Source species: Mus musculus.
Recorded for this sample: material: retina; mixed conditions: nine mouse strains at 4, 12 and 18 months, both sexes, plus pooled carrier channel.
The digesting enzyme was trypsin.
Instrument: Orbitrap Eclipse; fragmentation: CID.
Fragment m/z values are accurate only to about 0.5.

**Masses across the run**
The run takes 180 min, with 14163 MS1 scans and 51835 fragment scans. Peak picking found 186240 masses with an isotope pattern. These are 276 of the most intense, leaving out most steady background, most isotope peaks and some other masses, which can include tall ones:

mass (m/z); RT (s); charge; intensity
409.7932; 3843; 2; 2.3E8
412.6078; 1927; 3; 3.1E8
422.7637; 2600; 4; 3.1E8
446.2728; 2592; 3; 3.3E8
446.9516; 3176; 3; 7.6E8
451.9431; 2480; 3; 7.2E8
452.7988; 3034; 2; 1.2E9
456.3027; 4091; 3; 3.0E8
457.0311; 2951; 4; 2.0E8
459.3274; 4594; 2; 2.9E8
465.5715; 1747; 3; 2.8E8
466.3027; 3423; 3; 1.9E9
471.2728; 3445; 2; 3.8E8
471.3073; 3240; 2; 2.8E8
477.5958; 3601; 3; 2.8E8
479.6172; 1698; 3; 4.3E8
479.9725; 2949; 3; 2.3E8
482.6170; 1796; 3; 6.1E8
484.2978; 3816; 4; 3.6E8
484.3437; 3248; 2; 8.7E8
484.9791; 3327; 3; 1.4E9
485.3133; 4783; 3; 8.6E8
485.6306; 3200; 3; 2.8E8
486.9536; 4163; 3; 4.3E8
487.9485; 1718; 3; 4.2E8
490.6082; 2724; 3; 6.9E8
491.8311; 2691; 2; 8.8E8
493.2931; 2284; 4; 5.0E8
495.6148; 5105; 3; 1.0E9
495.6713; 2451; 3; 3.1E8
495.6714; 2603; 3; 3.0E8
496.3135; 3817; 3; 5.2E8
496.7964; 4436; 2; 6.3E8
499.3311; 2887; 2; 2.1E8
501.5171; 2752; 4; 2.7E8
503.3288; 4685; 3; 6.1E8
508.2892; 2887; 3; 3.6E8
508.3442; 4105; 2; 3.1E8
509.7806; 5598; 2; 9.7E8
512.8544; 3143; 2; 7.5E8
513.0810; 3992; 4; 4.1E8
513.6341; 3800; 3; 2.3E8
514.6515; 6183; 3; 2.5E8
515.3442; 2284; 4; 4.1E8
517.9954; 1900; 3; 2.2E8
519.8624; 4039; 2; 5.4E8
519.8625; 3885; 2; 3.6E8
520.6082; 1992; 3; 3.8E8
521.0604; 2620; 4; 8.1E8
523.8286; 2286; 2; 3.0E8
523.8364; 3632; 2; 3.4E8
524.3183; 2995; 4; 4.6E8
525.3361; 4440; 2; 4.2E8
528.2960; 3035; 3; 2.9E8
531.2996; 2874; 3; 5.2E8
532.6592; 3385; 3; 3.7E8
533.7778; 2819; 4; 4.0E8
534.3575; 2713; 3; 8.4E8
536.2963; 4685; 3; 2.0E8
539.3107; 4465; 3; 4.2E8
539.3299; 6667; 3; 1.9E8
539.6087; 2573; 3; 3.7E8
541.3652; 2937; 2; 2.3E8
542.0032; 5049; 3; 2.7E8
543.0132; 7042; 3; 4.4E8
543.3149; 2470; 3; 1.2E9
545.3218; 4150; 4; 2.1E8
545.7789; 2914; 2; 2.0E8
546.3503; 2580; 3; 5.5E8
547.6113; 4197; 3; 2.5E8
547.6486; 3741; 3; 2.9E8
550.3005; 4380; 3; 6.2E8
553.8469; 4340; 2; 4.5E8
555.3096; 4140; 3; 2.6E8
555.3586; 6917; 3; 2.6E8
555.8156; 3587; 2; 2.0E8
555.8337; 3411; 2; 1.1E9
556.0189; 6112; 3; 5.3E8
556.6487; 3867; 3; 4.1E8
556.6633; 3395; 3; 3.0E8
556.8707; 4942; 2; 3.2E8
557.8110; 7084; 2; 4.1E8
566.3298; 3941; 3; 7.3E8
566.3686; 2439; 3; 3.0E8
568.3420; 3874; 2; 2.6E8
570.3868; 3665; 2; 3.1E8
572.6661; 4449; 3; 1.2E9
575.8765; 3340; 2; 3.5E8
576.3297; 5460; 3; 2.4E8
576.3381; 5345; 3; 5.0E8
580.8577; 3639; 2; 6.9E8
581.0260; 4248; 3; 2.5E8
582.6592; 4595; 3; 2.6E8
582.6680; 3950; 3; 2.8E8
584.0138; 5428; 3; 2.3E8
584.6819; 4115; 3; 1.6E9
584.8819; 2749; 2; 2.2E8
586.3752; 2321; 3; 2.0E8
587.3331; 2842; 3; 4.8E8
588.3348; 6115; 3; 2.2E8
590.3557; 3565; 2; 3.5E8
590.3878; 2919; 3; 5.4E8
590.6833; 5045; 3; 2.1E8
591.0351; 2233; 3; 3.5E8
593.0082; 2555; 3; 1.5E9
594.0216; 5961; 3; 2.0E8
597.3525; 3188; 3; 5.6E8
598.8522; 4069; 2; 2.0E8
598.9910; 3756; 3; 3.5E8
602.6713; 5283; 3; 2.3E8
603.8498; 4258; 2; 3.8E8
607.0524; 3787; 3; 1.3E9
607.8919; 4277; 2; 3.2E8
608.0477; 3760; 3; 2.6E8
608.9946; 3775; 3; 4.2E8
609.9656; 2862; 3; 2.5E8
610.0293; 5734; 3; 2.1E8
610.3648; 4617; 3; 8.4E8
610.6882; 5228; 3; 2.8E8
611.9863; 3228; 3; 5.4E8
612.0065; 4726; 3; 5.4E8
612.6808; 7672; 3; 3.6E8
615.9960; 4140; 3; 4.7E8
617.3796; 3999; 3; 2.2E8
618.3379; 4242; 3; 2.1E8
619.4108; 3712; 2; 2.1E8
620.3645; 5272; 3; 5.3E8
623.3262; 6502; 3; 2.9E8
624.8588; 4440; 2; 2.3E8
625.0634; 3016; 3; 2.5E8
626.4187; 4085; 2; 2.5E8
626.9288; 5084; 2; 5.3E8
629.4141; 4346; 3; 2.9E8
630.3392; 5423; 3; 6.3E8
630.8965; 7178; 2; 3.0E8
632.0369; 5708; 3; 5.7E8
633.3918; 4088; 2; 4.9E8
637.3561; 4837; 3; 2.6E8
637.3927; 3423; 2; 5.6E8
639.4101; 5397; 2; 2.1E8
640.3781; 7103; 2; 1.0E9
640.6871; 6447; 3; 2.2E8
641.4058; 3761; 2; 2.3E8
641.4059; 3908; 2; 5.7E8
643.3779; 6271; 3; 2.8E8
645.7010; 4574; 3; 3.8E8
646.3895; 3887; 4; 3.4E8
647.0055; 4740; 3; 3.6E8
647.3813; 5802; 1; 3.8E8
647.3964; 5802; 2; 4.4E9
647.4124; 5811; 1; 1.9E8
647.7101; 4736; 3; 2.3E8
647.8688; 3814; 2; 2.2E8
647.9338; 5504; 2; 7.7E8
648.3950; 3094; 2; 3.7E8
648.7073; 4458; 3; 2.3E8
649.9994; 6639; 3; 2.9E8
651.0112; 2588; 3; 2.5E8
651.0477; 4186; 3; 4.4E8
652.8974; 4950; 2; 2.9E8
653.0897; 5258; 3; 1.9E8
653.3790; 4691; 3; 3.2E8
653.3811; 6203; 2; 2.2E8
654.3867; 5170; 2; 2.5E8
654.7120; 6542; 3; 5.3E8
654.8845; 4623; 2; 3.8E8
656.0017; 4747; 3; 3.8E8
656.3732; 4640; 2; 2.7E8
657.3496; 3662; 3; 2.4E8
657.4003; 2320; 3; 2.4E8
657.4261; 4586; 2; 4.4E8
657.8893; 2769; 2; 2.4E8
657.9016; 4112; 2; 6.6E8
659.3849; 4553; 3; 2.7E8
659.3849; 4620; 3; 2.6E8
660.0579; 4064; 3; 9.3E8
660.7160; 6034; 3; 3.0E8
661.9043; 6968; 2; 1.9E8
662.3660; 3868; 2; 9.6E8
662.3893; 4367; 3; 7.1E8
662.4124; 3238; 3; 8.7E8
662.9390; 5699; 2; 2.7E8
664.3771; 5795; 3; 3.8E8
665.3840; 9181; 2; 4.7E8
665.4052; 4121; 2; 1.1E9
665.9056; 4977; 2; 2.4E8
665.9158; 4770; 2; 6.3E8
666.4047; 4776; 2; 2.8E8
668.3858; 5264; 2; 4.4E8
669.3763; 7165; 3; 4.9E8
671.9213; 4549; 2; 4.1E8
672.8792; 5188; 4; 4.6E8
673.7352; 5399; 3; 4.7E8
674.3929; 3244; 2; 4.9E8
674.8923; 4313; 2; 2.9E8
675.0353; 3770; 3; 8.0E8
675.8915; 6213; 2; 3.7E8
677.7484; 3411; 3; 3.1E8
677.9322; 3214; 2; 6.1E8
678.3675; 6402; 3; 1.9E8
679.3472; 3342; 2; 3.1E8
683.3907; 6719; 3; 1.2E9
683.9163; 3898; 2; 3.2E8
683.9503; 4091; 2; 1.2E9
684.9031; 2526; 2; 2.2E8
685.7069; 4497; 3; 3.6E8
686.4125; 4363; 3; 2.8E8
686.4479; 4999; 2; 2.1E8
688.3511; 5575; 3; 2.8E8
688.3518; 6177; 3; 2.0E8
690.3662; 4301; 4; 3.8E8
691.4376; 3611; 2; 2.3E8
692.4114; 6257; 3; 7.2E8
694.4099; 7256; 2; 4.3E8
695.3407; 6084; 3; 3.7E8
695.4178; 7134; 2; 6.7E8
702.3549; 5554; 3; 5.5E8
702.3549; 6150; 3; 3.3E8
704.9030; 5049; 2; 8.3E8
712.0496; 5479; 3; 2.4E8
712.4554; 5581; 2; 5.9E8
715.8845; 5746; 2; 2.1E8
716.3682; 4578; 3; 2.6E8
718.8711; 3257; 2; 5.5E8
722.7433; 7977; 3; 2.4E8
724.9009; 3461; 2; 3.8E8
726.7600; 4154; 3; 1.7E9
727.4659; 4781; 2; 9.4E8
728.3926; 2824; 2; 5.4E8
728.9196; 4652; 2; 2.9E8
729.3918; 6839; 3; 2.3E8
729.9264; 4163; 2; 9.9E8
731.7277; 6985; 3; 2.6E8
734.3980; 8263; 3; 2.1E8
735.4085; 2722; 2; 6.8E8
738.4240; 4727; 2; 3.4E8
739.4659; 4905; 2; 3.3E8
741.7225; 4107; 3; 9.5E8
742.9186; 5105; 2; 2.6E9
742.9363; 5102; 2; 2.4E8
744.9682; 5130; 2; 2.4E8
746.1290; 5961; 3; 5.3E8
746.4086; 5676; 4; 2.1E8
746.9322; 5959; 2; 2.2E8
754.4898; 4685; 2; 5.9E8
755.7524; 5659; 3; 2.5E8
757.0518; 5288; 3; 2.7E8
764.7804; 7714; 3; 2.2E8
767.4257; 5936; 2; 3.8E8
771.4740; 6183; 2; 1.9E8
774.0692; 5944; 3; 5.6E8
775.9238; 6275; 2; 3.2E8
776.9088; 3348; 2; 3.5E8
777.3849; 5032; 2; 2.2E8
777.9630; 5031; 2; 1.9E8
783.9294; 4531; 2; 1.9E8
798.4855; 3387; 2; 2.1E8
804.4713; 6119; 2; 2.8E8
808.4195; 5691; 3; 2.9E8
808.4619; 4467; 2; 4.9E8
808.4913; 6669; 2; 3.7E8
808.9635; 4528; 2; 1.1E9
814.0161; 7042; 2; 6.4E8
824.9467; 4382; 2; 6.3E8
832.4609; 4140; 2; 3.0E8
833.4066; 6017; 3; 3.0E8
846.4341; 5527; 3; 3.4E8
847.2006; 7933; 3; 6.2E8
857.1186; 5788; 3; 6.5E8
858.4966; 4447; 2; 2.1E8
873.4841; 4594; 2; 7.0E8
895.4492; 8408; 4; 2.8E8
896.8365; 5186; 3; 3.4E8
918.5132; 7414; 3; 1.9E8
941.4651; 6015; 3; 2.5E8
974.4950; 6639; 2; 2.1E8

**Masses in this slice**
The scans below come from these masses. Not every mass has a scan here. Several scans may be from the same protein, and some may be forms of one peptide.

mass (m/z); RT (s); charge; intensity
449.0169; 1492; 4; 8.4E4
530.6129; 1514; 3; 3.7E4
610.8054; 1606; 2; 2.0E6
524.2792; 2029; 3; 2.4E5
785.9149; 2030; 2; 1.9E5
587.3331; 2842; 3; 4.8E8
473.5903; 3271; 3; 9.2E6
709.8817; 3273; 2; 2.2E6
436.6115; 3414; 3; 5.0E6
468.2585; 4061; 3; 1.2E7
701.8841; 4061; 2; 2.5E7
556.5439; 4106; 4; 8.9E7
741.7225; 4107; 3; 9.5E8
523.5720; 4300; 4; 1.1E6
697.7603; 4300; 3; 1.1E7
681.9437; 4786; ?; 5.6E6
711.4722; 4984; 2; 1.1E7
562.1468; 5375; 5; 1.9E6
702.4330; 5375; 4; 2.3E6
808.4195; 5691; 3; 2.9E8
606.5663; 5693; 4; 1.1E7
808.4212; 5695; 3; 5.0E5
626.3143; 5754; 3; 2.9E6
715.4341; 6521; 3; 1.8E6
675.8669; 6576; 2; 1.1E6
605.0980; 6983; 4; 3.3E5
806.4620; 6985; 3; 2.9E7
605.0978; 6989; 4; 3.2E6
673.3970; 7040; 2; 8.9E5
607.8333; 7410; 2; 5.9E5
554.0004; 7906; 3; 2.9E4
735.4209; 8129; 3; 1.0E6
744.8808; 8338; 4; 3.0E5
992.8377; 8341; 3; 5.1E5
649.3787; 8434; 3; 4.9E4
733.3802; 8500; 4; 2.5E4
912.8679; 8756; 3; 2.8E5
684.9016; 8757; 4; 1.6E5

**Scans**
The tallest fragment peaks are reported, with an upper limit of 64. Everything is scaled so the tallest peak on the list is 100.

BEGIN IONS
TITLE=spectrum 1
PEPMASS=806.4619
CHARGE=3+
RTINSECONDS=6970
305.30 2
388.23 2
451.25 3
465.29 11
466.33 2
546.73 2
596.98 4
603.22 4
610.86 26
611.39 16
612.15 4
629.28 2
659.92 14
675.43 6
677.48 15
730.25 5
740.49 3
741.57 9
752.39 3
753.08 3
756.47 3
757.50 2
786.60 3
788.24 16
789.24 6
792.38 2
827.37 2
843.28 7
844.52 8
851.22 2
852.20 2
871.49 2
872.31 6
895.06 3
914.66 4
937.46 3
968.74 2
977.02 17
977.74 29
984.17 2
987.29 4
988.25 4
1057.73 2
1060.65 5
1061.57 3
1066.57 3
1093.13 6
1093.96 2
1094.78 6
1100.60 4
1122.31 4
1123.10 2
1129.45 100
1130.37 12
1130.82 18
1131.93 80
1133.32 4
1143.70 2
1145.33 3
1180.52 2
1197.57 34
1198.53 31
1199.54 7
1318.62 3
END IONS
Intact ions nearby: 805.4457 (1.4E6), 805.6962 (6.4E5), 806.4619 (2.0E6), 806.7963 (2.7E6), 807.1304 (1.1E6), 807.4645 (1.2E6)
Sequence: [+304.2071]-C[+57.0215]PLLK[+304.2071]PWALTFSYGR [99%]
Fragment annotation: {"1197.57": "y10", "1198.53": "y10 iso1", "610.86": "b5++", "977.02": "y14++", "788.24": "b8++ or b4", "465.29": "b1", "844.52": "b9++", "843.28": "y7", "675.43": "b3", "730.25": "y6", "1100.60": "y9", "1122.31": "b14++", "895.06": "b10++", "752.39": "b7++", "629.28": "y5", "466.33": "b1 iso1"}

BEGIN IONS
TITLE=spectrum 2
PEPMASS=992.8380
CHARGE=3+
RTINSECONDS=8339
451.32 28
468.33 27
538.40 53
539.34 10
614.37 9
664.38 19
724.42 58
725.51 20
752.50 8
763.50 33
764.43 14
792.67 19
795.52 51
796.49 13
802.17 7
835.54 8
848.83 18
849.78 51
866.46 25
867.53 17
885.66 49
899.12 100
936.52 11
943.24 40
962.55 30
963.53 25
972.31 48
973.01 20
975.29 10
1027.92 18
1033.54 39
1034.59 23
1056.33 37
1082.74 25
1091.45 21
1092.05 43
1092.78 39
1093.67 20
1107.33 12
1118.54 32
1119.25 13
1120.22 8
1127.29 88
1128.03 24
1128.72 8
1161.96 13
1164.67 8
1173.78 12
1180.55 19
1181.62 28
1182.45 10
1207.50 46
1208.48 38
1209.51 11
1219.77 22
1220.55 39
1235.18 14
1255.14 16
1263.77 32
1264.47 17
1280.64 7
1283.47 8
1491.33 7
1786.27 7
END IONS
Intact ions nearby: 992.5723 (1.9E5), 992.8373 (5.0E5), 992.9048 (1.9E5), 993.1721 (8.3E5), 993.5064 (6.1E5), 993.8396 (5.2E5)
Sequence: [+304.2071]-YPVVSIEDPFDQDDWAAWSK[+304.2071] [99%]
Fragment annotation: {"1127.29": "b17++", "724.42": "y3", "538.40": "y2", "795.52": "y4", "885.66": "y12++", "943.24": "y13++", "1220.55": "b18++", "1092.78": "b7", "1056.33": "b15++", "763.50": "b4 or y10++", "1263.77": "b19++", "451.32": "y1", "468.33": "b1", "866.46": "y5", "1082.74": "b16-H2O++", "1091.45": "b16++", "725.51": "y3 iso1", "1093.67": "b7 iso1", "664.38": "b3", "867.53": "y5 iso1", "796.49": "y4 iso1", "539.34": "y2 iso1"}

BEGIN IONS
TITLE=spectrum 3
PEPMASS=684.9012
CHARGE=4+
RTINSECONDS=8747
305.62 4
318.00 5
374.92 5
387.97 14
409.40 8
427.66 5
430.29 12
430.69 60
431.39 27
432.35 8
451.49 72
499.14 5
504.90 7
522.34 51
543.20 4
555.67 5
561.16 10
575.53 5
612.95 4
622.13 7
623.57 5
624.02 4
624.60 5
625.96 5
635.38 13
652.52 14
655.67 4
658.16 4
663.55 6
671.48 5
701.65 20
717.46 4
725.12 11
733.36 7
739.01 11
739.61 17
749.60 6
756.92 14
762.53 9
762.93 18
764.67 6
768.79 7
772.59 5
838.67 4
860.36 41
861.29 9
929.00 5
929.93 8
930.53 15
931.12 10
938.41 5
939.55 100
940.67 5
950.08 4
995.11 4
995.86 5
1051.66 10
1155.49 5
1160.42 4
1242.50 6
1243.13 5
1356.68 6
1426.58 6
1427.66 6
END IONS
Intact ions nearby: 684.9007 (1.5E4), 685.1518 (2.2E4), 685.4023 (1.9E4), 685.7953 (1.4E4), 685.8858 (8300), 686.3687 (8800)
Sequence: [+42.0106]-AGEQK[+304.2071]PSSNLLEQFILLAK[+304.2071] [99%]
Fragment annotation: {"939.55": "y14++ or b6-H2O", "451.49": "y1", "430.69": "b5++", "522.34": "y2", "860.36": "b5", "635.38": "y3", "1051.66": "b16++", "861.29": "b5 iso1", "504.90": "y6++", "1155.49": "y15++", "374.92": "y4++", "938.41": "b14++", "995.11": "b15++"}

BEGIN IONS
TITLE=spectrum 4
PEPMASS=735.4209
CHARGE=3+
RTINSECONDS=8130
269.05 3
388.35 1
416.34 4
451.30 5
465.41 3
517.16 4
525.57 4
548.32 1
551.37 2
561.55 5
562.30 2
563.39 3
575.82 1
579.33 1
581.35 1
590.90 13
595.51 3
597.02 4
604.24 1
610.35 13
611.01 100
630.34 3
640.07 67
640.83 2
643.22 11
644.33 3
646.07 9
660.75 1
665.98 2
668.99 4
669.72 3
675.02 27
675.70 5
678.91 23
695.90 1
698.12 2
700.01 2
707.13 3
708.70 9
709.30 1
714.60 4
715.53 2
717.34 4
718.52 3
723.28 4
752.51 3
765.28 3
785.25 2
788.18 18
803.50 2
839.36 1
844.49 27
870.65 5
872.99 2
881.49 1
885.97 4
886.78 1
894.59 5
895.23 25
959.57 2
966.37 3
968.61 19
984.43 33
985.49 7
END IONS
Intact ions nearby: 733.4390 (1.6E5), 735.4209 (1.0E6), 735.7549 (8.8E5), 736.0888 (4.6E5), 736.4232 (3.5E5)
Relative to scan 1, the neutral mass is about 213.12 Da lighter. Shared peaks include that scan's b5++, b7++, b9++ and b10++. Moved by the same mass, divided by the ion's charge: scan 1's y6 to 517.16 (y4 here), y7 to 630.34 (y5 here), y10 to 984.43 (y8 here), y14++ to 870.65 (y12++ here).
Sequence: [+304.2071]-C[+57.0215]PLLK[+304.2071]PWALTFSY [99%]
Fragment annotation: {"611.01": "b5++", "984.43": "y8", "844.49": "b9++", "895.23": "b10++", "968.61": "b11++", "788.18": "b8++", "708.70": "y9++", "985.49": "y8 iso1", "870.65": "y12++", "517.16": "y4", "630.34": "y5", "752.51": "b7++", "269.05": "y2"}

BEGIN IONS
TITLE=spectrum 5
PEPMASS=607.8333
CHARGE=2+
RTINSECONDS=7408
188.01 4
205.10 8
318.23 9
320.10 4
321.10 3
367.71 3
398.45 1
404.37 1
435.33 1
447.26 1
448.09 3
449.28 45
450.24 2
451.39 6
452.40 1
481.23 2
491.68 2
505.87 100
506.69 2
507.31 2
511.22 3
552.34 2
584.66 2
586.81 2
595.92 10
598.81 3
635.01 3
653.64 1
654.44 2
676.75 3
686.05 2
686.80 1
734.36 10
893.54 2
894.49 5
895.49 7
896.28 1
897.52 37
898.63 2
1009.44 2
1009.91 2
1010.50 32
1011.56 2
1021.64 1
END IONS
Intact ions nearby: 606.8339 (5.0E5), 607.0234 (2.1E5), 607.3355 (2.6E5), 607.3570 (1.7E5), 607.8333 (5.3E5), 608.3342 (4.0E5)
Sequence: [+304.2071]-VQAMYIW [95%]
Fragment annotation: {"897.52": "b5", "1010.50": "b6", "734.36": "b4", "318.23": "y2", "205.10": "y1", "598.81": "parent-H2O++", "481.23": "y3", "1011.56": "b6 iso1", "898.63": "b5 iso1"}

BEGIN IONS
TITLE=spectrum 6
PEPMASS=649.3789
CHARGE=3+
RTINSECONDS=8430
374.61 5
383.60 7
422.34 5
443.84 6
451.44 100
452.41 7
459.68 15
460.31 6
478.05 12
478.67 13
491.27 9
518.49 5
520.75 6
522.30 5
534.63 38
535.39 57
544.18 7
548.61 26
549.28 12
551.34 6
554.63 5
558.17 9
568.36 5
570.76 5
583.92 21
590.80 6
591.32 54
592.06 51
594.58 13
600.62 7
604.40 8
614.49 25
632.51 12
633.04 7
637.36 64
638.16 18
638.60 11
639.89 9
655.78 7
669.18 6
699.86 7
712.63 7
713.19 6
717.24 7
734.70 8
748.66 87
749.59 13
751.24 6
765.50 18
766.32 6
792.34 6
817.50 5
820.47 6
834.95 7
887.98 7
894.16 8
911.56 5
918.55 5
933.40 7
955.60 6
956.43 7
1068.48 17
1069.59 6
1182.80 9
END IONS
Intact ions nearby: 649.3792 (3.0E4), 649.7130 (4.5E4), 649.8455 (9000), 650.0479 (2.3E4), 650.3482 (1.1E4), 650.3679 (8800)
Sequence: [+304.2071]-WPGFYILQWK[+304.2071] [99%]
Fragment annotation: {"451.44": "y1", "748.66": "b9++", "637.36": "y2", "591.32": "b7++", "534.63": "b6++", "638.16": "y2 iso1", "765.50": "y3", "1068.48": "b6", "478.67": "b5++", "491.27": "b1", "452.41": "y1 iso1", "766.32": "y3 iso1", "955.60": "b5", "792.34": "b4", "1069.59": "b6 iso1"}

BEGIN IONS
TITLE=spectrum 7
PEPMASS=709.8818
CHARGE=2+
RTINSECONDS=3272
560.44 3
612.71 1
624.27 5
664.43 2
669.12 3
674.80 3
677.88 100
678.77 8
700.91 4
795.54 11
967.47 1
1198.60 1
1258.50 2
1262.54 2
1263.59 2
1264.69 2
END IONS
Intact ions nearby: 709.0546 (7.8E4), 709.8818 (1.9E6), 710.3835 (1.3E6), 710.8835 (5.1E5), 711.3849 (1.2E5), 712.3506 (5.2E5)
Sequence: [+304.2071]-M[+15.9949]GDHLWIAR [90%]
Fragment annotation: {"795.54": "y6", "624.27": "b3", "700.91": "parent-H2O++"}

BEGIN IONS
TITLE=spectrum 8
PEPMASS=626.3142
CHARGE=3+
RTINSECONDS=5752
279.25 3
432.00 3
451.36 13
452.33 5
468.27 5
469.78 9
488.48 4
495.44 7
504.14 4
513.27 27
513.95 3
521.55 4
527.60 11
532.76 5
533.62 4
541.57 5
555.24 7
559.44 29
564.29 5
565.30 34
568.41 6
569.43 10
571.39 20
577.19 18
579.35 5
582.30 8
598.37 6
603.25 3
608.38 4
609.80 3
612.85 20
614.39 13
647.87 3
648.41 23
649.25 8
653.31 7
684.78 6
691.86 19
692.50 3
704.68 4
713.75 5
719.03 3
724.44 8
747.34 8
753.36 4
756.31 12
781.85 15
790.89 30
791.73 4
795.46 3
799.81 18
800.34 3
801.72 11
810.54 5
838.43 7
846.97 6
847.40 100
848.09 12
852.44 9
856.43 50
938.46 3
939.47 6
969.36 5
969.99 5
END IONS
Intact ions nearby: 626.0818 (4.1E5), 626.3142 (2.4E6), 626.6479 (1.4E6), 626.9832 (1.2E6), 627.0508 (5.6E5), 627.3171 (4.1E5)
Sequence: [+304.2071]-YTPSGQSGAAASESLF [90%]
Fragment annotation: {"847.40": "b15-H2O++", "856.43": "b15++", "565.30": "y5-NH3", "790.89": "b14-H2O++", "648.41": "b11++ or b3-H2O", "612.85": "b10++", "691.86": "b12++", "799.81": "b14++", "577.19": "b9++", "756.31": "b13++", "569.43": "b2", "852.44": "y9", "469.78": "b6++", "747.34": "b13-H2O++", "582.30": "y5", "724.44": "y7", "653.31": "y6", "939.47": "y10", "468.27": "b1", "564.29": "y5-H2O", "810.54": "b5", "753.36": "b4", "938.46": "b6", "795.46": "y8", "279.25": "y2"}

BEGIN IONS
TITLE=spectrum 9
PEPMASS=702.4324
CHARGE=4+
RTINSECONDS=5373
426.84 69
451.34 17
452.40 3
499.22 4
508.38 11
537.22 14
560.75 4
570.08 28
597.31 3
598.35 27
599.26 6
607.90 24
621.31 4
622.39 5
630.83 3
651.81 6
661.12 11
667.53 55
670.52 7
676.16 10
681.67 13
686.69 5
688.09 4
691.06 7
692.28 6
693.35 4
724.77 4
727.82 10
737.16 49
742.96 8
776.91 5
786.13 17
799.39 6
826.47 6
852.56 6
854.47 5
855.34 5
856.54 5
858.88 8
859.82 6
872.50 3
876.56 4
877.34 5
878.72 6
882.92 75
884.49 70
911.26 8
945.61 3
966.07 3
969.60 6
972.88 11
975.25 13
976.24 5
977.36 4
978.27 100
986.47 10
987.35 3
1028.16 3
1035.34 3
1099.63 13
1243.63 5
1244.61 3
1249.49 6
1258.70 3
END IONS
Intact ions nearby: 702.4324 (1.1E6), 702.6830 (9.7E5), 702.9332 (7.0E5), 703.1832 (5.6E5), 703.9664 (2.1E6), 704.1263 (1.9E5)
Sequence: [+304.2071]-K[+304.2071]DPNK[+304.2071]LVLC[+57.0215]EVFK[+304.2071] [99%]
Fragment annotation: {"978.27": "y11++", "426.84": "b2++", "737.16": "b11+++", "570.08": "b7+++", "598.35": "y2", "607.90": "b8+++", "451.34": "y1", "786.13": "b12+++", "537.22": "b6+++", "1099.63": "y6", "661.12": "b9+++", "986.47": "y5", "911.26": "b8++", "826.47": "y4", "599.26": "y2 iso1", "852.56": "b2", "854.47": "b7++", "987.35": "y5 iso1", "452.40": "y1 iso1", "872.50": "y9++"}

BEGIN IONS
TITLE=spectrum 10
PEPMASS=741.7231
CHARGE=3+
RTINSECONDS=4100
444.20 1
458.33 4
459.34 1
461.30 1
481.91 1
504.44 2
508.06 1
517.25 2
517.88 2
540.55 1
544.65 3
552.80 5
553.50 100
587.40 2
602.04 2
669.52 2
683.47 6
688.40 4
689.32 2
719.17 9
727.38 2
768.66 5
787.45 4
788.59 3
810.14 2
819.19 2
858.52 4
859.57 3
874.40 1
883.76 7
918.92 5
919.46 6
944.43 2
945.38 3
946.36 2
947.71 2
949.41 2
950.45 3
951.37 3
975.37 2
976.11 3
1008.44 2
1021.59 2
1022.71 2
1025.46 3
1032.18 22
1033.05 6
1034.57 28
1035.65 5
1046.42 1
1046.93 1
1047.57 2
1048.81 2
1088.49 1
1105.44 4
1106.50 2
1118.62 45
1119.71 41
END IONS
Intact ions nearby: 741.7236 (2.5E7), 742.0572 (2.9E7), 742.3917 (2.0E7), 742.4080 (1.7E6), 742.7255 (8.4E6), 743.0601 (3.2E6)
Sequence: [+304.2071]-RPSANC[+57.0215]DPYAVTEAIVR [99%]
Fragment annotation: {"553.50": "b7++", "1118.62": "y10", "719.17": "b10++", "683.47": "b9++", "918.92": "b14++", "458.33": "y4", "787.45": "y7", "858.52": "y8", "1105.44": "b7", "1021.59": "y9", "1106.50": "b7 iso1", "1022.71": "y9 iso1", "459.34": "y4 iso1"}

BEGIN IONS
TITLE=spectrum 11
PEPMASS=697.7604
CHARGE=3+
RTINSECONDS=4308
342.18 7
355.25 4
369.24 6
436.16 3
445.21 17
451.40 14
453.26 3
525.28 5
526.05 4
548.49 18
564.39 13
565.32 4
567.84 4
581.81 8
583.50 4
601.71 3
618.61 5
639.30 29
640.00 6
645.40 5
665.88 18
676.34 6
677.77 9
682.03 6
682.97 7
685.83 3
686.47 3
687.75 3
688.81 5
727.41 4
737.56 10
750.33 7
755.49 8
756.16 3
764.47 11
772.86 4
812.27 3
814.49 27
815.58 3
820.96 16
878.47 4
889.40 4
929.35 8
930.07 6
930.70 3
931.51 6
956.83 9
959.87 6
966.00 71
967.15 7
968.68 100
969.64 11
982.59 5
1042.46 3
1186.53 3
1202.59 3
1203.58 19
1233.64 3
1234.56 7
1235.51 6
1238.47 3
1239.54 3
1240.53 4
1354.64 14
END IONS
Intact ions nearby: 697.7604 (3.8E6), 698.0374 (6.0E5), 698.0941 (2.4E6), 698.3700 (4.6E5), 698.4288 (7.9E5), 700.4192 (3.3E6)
Sequence: [+304.2071]-K[+304.2071]PAGSIDSYLK[+304.2071] [99%]
Fragment annotation: {"639.30": "b7++", "814.49": "y4", "820.96": "b10++", "1354.64": "y10", "451.40": "y1", "564.39": "y2", "764.47": "b9++", "737.56": "b1", "677.77": "y10++", "755.49": "b9-H2O++", "581.81": "b6++", "682.97": "b8++", "525.28": "b5++", "727.41": "y3", "1042.46": "y6", "1186.53": "y8", "815.58": "y4 iso1"}

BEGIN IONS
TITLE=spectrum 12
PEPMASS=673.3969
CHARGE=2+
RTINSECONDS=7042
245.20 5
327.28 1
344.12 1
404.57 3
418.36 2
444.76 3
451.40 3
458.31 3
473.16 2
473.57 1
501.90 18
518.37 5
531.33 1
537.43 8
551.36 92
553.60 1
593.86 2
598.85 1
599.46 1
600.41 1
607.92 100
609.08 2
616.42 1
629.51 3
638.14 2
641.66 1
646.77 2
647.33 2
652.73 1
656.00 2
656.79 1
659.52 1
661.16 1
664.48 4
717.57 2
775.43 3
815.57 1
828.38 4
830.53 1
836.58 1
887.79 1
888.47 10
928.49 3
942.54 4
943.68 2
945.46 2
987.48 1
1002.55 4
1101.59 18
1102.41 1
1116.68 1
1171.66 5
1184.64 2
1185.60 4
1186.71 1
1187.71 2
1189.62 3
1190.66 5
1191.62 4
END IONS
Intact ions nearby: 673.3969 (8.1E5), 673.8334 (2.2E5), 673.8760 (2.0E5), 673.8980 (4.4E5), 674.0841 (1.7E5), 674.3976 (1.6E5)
Sequence: [+304.2071]-VNPC[+57.0215]IGGVIL [90%]
Fragment annotation: {"1101.59": "b8", "888.47": "b5", "245.20": "y2", "518.37": "b2", "664.48": "parent-H2O++", "1002.55": "b7", "942.54": "y9", "828.38": "y8", "775.43": "b4", "458.31": "y5", "928.49": "b6-NH3", "945.46": "b6", "943.68": "y9 iso1", "1102.41": "b8 iso1"}

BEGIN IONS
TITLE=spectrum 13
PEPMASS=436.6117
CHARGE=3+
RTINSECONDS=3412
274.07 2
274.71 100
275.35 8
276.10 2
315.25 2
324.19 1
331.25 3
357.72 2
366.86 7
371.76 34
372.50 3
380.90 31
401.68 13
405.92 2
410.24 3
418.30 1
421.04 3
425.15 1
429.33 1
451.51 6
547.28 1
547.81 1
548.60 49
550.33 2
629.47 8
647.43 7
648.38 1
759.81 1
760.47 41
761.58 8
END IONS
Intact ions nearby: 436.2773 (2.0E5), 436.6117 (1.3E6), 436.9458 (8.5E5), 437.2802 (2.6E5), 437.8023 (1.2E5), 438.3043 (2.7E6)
Sequence: [+304.2071]-EGGLVPK[+304.2071] [80%] / [+304.2071]-SAPSIPK[+304.2071] [10%]
Fragment annotation (best match): {"274.71": "y2++ or b3++", "548.60": "y2", "760.47": "y4 or b5", "371.76": "b5-H2O++", "380.90": "y4++ or b5++", "629.47": "y3-H2O", "647.43": "y3", "451.51": "y1", "331.25": "b4++", "648.38": "y3 iso1"}

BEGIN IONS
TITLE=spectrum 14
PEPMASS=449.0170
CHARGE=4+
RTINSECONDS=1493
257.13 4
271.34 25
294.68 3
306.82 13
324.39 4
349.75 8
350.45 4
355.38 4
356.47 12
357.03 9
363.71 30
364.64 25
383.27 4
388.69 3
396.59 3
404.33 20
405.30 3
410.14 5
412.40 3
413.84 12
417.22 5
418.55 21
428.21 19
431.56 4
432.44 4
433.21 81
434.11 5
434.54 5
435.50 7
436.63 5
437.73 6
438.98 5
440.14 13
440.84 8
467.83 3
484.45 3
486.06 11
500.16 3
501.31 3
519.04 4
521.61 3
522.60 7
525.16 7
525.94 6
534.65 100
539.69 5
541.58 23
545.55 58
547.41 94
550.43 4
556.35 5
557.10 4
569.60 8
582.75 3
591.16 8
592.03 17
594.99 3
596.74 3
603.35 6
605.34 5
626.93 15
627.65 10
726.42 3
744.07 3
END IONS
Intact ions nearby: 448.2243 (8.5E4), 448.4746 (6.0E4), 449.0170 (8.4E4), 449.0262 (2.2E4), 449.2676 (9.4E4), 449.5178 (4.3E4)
Sequence: [+304.2071]-VHANPHERPK[+304.2071] [98%]
Fragment annotation: {"534.65": "y6++", "433.21": "y1-H2O", "545.55": "b7++", "363.71": "b4++", "271.34": "b2++", "418.55": "y8+++", "404.33": "b1", "626.93": "y8++", "306.82": "b3++", "486.06": "y5++", "434.11": "y1-H2O iso1", "726.42": "b4", "405.30": "b1 iso1"}

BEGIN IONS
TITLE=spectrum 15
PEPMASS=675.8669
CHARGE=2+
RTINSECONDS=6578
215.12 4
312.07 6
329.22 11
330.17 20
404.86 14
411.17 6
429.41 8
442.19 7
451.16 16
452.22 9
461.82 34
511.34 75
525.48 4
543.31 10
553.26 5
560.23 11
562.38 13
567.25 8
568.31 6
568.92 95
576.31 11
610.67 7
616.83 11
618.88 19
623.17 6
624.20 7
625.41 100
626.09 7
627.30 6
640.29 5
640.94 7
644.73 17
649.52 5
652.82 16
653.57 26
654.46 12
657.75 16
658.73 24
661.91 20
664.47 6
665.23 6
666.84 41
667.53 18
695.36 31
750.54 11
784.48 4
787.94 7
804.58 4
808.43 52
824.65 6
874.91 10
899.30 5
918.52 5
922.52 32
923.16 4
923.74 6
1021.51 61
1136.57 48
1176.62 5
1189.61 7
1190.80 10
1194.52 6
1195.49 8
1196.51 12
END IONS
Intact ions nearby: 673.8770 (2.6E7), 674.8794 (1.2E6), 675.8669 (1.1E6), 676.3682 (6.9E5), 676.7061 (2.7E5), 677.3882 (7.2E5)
Sequence: unassigned

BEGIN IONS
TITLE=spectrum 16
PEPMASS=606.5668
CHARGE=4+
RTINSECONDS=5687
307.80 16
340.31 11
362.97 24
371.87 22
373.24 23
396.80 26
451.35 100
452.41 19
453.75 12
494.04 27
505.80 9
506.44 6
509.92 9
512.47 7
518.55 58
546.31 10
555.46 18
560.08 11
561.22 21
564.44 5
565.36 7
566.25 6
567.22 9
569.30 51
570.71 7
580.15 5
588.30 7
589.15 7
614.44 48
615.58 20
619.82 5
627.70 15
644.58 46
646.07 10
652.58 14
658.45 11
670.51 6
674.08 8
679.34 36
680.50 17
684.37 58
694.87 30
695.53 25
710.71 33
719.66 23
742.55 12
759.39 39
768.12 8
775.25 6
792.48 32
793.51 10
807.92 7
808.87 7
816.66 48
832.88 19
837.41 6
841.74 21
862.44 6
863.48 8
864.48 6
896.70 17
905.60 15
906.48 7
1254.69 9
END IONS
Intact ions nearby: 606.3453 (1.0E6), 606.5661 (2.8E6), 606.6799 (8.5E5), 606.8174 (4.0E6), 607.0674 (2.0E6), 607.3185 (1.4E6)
Sequence: [+304.2071]-TC[+57.0215]LLNETGDEPFQYK[+304.2071] [99%]
Fragment annotation: {"451.35": "y1", "518.55": "b6++", "569.30": "b7++", "816.66": "y11++", "614.44": "y2", "644.58": "y8++", "759.39": "y10++", "679.34": "b3", "792.48": "b4", "694.87": "y9++", "494.04": "y5++", "719.66": "b10++", "371.87": "y3++", "841.74": "b12++", "615.58": "y2 iso1", "452.41": "y1 iso1", "680.50": "b3 iso1", "896.70": "b13-H2O++", "307.80": "y2++", "905.60": "b13++", "742.55": "y3", "560.08": "b7-H2O++", "646.07": "b9-H2O++", "793.51": "b4 iso1", "768.12": "b11++", "588.30": "b8-H2O++"}

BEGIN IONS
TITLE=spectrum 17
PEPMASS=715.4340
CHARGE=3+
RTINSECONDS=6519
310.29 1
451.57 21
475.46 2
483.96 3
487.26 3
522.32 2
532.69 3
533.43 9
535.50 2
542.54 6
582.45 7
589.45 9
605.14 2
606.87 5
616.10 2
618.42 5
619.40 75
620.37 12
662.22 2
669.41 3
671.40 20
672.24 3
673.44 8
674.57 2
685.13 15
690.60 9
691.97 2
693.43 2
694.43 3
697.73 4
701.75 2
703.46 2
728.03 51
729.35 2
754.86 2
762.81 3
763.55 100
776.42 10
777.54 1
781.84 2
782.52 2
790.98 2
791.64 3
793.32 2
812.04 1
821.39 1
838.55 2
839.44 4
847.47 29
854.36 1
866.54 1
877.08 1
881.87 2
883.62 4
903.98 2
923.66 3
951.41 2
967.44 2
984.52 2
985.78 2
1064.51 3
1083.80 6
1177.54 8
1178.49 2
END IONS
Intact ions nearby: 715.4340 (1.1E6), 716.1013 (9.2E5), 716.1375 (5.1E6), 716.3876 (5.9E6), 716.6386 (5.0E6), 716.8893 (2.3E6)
Sequence: [+304.2071]-SAPLPLTVEELAPAK[+304.2071] [99%]
Fragment annotation: {"763.55": "b12++", "619.40": "y3", "728.03": "b11++", "847.47": "b14++", "451.57": "y1", "671.40": "b10++", "620.37": "y3 iso1", "533.43": "b8-H2O++", "690.60": "y4", "1083.80": "b8", "606.87": "b9++", "883.62": "b6", "483.96": "b7-H2O++"}

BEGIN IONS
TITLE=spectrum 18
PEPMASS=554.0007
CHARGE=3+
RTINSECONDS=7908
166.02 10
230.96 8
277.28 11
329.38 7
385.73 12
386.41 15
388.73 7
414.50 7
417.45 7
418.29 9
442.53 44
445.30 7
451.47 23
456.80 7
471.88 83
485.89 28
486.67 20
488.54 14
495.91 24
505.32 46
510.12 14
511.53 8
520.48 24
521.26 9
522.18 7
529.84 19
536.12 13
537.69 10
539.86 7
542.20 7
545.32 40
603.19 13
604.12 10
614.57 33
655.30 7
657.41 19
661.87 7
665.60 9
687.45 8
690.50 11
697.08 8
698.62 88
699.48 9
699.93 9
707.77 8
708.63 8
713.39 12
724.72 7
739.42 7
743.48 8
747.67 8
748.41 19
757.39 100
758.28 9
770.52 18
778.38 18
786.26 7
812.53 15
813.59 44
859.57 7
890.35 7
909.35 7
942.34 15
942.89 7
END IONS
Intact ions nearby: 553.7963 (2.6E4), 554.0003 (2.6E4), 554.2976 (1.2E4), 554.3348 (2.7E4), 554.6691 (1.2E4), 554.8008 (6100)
Sequence: [+304.2071]-IAPALISSGISVVE [85%]
Fragment annotation: {"757.39": "b13++", "698.62": "b12-H2O++", "442.53": "b6++", "614.57": "b10++", "485.89": "b7++", "520.48": "b8-H2O++", "657.41": "b4", "770.52": "b5", "603.19": "y6", "690.50": "y7", "418.29": "b1", "707.77": "b12++", "890.35": "y9"}

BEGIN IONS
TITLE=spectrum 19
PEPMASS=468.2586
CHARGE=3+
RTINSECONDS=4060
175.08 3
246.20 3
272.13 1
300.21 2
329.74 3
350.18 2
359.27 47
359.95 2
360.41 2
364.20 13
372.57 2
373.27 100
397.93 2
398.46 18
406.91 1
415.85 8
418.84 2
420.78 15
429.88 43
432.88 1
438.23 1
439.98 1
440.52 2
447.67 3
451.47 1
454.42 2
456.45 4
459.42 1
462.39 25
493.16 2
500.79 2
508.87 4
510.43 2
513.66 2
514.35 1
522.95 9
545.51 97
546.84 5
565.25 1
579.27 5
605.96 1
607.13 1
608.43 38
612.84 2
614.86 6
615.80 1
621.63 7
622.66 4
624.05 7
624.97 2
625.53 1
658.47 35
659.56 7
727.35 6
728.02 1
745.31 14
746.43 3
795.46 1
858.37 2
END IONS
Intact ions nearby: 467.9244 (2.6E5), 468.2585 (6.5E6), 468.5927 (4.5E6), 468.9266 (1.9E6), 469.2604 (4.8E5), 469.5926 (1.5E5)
Sequence: [+304.2071]-MGDHLWIAR [99%]
Fragment annotation: {"373.27": "b4++", "545.51": "y4", "359.27": "y3", "429.88": "b5++", "608.43": "b3", "658.47": "y5", "462.39": "parent-H2O+++", "398.46": "y6++", "420.78": "b5-H2O++", "745.31": "b4", "364.20": "b4-H2O++", "522.95": "b6++", "659.56": "y5 iso1", "614.86": "b8++", "579.27": "b7++", "329.74": "y5++", "175.08": "y1", "746.43": "b4 iso1", "246.20": "y2"}

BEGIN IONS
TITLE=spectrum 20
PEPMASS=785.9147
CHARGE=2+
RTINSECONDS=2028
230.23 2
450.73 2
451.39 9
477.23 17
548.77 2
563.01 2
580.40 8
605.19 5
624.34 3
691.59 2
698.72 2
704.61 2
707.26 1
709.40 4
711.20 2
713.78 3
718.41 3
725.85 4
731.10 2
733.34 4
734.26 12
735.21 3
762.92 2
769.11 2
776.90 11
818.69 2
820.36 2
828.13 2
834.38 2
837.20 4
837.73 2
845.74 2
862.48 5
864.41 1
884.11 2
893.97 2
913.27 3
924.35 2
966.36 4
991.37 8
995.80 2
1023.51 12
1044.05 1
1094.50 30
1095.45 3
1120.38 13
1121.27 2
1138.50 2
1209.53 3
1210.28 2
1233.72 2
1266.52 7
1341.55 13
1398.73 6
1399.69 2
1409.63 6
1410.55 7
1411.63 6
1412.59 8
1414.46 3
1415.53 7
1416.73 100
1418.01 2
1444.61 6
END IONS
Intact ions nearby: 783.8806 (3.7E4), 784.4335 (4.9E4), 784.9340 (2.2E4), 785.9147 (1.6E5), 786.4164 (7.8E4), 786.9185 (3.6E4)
Sequence: [+304.2071]-GDAGEQEEK[+304.2071] [99%]
Fragment annotation: {"1094.50": "y7", "477.23": "b2", "1120.38": "b8", "1023.51": "y6", "734.26": "b5", "776.90": "parent-H2O++", "451.39": "y1", "991.37": "b7", "580.40": "y2", "862.48": "b6", "605.19": "b4", "966.36": "y5", "709.40": "y3", "1095.45": "y7 iso1", "1209.53": "y8", "735.21": "b5 iso1", "834.38": "a6", "1121.27": "b8 iso1"}

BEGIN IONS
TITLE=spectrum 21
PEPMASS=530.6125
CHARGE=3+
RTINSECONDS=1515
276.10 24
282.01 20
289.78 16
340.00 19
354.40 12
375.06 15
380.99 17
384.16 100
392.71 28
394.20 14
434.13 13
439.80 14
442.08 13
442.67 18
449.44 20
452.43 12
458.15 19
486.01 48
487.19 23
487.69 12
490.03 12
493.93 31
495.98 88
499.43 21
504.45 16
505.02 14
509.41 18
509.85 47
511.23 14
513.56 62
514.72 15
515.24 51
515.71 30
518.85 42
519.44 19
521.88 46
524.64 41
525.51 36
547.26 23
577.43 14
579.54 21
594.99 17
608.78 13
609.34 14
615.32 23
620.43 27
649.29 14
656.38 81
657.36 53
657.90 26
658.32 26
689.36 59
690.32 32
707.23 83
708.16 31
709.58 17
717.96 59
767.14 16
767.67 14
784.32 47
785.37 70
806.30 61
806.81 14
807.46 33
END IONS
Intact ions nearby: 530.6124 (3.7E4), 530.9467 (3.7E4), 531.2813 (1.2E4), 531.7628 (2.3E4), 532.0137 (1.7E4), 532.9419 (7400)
Sequence: [+304.2071]-EGESVQGSHVTR [99%]
Fragment annotation: {"495.98": "b7++", "707.23": "b4", "656.38": "y6", "806.30": "b5", "486.01": "y9++", "784.32": "y7", "524.64": "parent-H2O+++", "708.16": "b4 iso1", "392.71": "y7++", "657.90": "b10++", "276.10": "y2", "375.06": "y3", "434.13": "b1", "442.08": "y8++"}

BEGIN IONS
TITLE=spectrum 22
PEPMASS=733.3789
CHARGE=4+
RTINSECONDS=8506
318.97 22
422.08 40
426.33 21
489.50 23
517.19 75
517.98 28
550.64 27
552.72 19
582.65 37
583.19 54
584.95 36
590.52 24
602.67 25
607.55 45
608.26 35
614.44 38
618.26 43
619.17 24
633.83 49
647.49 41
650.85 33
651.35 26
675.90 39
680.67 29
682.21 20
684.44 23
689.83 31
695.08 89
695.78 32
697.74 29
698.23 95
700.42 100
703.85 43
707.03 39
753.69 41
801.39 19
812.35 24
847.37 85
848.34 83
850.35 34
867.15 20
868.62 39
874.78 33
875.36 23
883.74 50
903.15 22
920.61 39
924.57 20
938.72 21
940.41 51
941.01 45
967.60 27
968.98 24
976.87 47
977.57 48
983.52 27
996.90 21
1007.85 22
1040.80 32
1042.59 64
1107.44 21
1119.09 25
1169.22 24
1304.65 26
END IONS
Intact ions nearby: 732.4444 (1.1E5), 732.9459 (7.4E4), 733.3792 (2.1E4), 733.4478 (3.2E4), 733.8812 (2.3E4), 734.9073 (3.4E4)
Sequence: [+304.2071]-ITNAFSIIETENSNNMFSPLDLR [90%]
Fragment annotation: {"700.42": "y6", "847.37": "y7", "1042.59": "b16++", "940.41": "y16++", "883.74": "y15++", "976.87": "b15++", "647.49": "y11++", "1040.80": "y18++", "938.72": "b6", "996.90": "y17++"}

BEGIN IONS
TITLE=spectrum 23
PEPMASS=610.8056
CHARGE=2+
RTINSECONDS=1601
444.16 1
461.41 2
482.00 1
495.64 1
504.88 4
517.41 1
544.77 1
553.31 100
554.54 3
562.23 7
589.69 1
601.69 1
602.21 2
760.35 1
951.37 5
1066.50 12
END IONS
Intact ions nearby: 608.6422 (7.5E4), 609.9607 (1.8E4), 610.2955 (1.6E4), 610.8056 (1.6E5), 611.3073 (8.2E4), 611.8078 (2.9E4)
Sequence: [+304.2071]-RPSANC[+57.0215]DP [98%]
Fragment annotation: {"553.31": "b7++"}

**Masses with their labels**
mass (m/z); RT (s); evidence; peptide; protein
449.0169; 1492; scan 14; [+304.2071]-VHANPHERPK[+304.2071]; Acin1
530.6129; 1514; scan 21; [+304.2071]-EGESVQGSHVTR; Sec14l1
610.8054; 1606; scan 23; [+304.2071]-RPSANC[+57.0215]DP; Glul
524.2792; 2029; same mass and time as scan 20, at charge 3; [+304.2071]-GDAGEQEEK[+304.2071]; Kiaa0513
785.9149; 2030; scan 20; [+304.2071]-GDAGEQEEK[+304.2071]; Kiaa0513
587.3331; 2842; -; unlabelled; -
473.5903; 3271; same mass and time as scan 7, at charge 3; [+304.2071]-M[+15.9949]GDHLWIAR; Glul
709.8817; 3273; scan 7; [+304.2071]-M[+15.9949]GDHLWIAR; Glul
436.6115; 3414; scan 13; [+304.2071]-EGGLVPK[+304.2071] (uncertain); Sec14l1, if the peptide is right
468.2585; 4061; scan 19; [+304.2071]-MGDHLWIAR; Glul
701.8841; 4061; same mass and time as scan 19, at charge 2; [+304.2071]-MGDHLWIAR; Glul
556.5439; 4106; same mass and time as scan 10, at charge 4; [+304.2071]-RPSANC[+57.0215]DPYAVTEAIVR; Glul
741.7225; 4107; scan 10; [+304.2071]-RPSANC[+57.0215]DPYAVTEAIVR; Glul
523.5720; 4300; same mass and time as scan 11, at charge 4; [+304.2071]-K[+304.2071]PAGSIDSYLK[+304.2071]; Kiaa0513
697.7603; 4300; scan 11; [+304.2071]-K[+304.2071]PAGSIDSYLK[+304.2071]; Kiaa0513
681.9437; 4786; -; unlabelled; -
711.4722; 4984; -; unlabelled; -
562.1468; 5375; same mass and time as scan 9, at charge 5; [+304.2071]-K[+304.2071]DPNK[+304.2071]LVLC[+57.0215]EVFK[+304.2071]; Glul
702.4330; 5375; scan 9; [+304.2071]-K[+304.2071]DPNK[+304.2071]LVLC[+57.0215]EVFK[+304.2071]; Glul
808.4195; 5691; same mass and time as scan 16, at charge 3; [+304.2071]-TC[+57.0215]LLNETGDEPFQYK[+304.2071]; Glul
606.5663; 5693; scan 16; [+304.2071]-TC[+57.0215]LLNETGDEPFQYK[+304.2071]; Glul
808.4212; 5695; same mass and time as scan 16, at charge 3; [+304.2071]-TC[+57.0215]LLNETGDEPFQYK[+304.2071]; Glul
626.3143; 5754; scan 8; [+304.2071]-YTPSGQSGAAASESLF; Aldoa
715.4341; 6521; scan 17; [+304.2071]-SAPLPLTVEELAPAK[+304.2071]; a variant or close relative of Acin1
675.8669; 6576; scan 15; unlabelled; -
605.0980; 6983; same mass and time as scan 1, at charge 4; [+304.2071]-C[+57.0215]PLLK[+304.2071]PWALTFSYGR; Aldoa
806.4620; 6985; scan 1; [+304.2071]-C[+57.0215]PLLK[+304.2071]PWALTFSYGR; Aldoa
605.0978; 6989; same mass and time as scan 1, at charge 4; [+304.2071]-C[+57.0215]PLLK[+304.2071]PWALTFSYGR; Aldoa
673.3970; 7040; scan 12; [+304.2071]-VNPC[+57.0215]IGGVIL; Aldoa
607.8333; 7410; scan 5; [+304.2071]-VQAMYIW; Glul
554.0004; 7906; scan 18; [+304.2071]-IAPALISSGISVVE; Eno2
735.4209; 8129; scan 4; [+304.2071]-C[+57.0215]PLLK[+304.2071]PWALTFSY; Aldoa
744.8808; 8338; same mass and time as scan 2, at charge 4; [+304.2071]-YPVVSIEDPFDQDDWAAWSK[+304.2071]; Eno2
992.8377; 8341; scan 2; [+304.2071]-YPVVSIEDPFDQDDWAAWSK[+304.2071]; Eno2
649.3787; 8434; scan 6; [+304.2071]-WPGFYILQWK[+304.2071]; Sec14l1
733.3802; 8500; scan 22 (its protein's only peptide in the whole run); [+304.2071]-ITNAFSIIETENSNNMFSPLDLR; Zbtb38 (rests on one peptide)
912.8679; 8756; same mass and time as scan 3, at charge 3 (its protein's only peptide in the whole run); [+42.0106]-AGEQK[+304.2071]PSSNLLEQFILLAK[+304.2071]; Cops7b (rests on one peptide)
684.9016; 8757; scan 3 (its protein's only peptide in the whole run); [+42.0106]-AGEQK[+304.2071]PSSNLLEQFILLAK[+304.2071]; Cops7b (rests on one peptide)

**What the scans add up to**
- Scans 1, 4, 8 and 12: 4 peptides of Fructose-bisphosphate aldolase A (Aldoa, P05064). These scans cover residues 70-79, 290-304 and 343-358 of its 364 residues.
- Scans 2 and 18: 2 peptides of Gamma-enolase (Eno2, P17183). These scans cover residues 73-86 and 287-306 of its 434 residues.
- Scans 5, 7, 9, 10, 16, 19 and 23: 6 peptides of Glutamine synthetase (Glul, P15105). These scans cover residues 26-32, 91-103, 214-222 and 341-372 of its 373 residues.
- Scans 6 and 21: 2 peptides of SEC14-like protein 1 (Sec14l1, A8Y5H7). These scans cover residues 616-637 of its 715 residues. Scan 13 may belong here too.
- Scans 11 and 20: 2 peptides of Uncharacterized protein KIAA0513 (Kiaa0513, Q8R0A7). These scans cover residues 204-214 and 324-332 of its 407 residues.
- Scans 14 and 17: 2 peptides of Apoptotic chromatin condensation inducer in the nucleus (Acin1, Q9JIX8) or of its close relatives.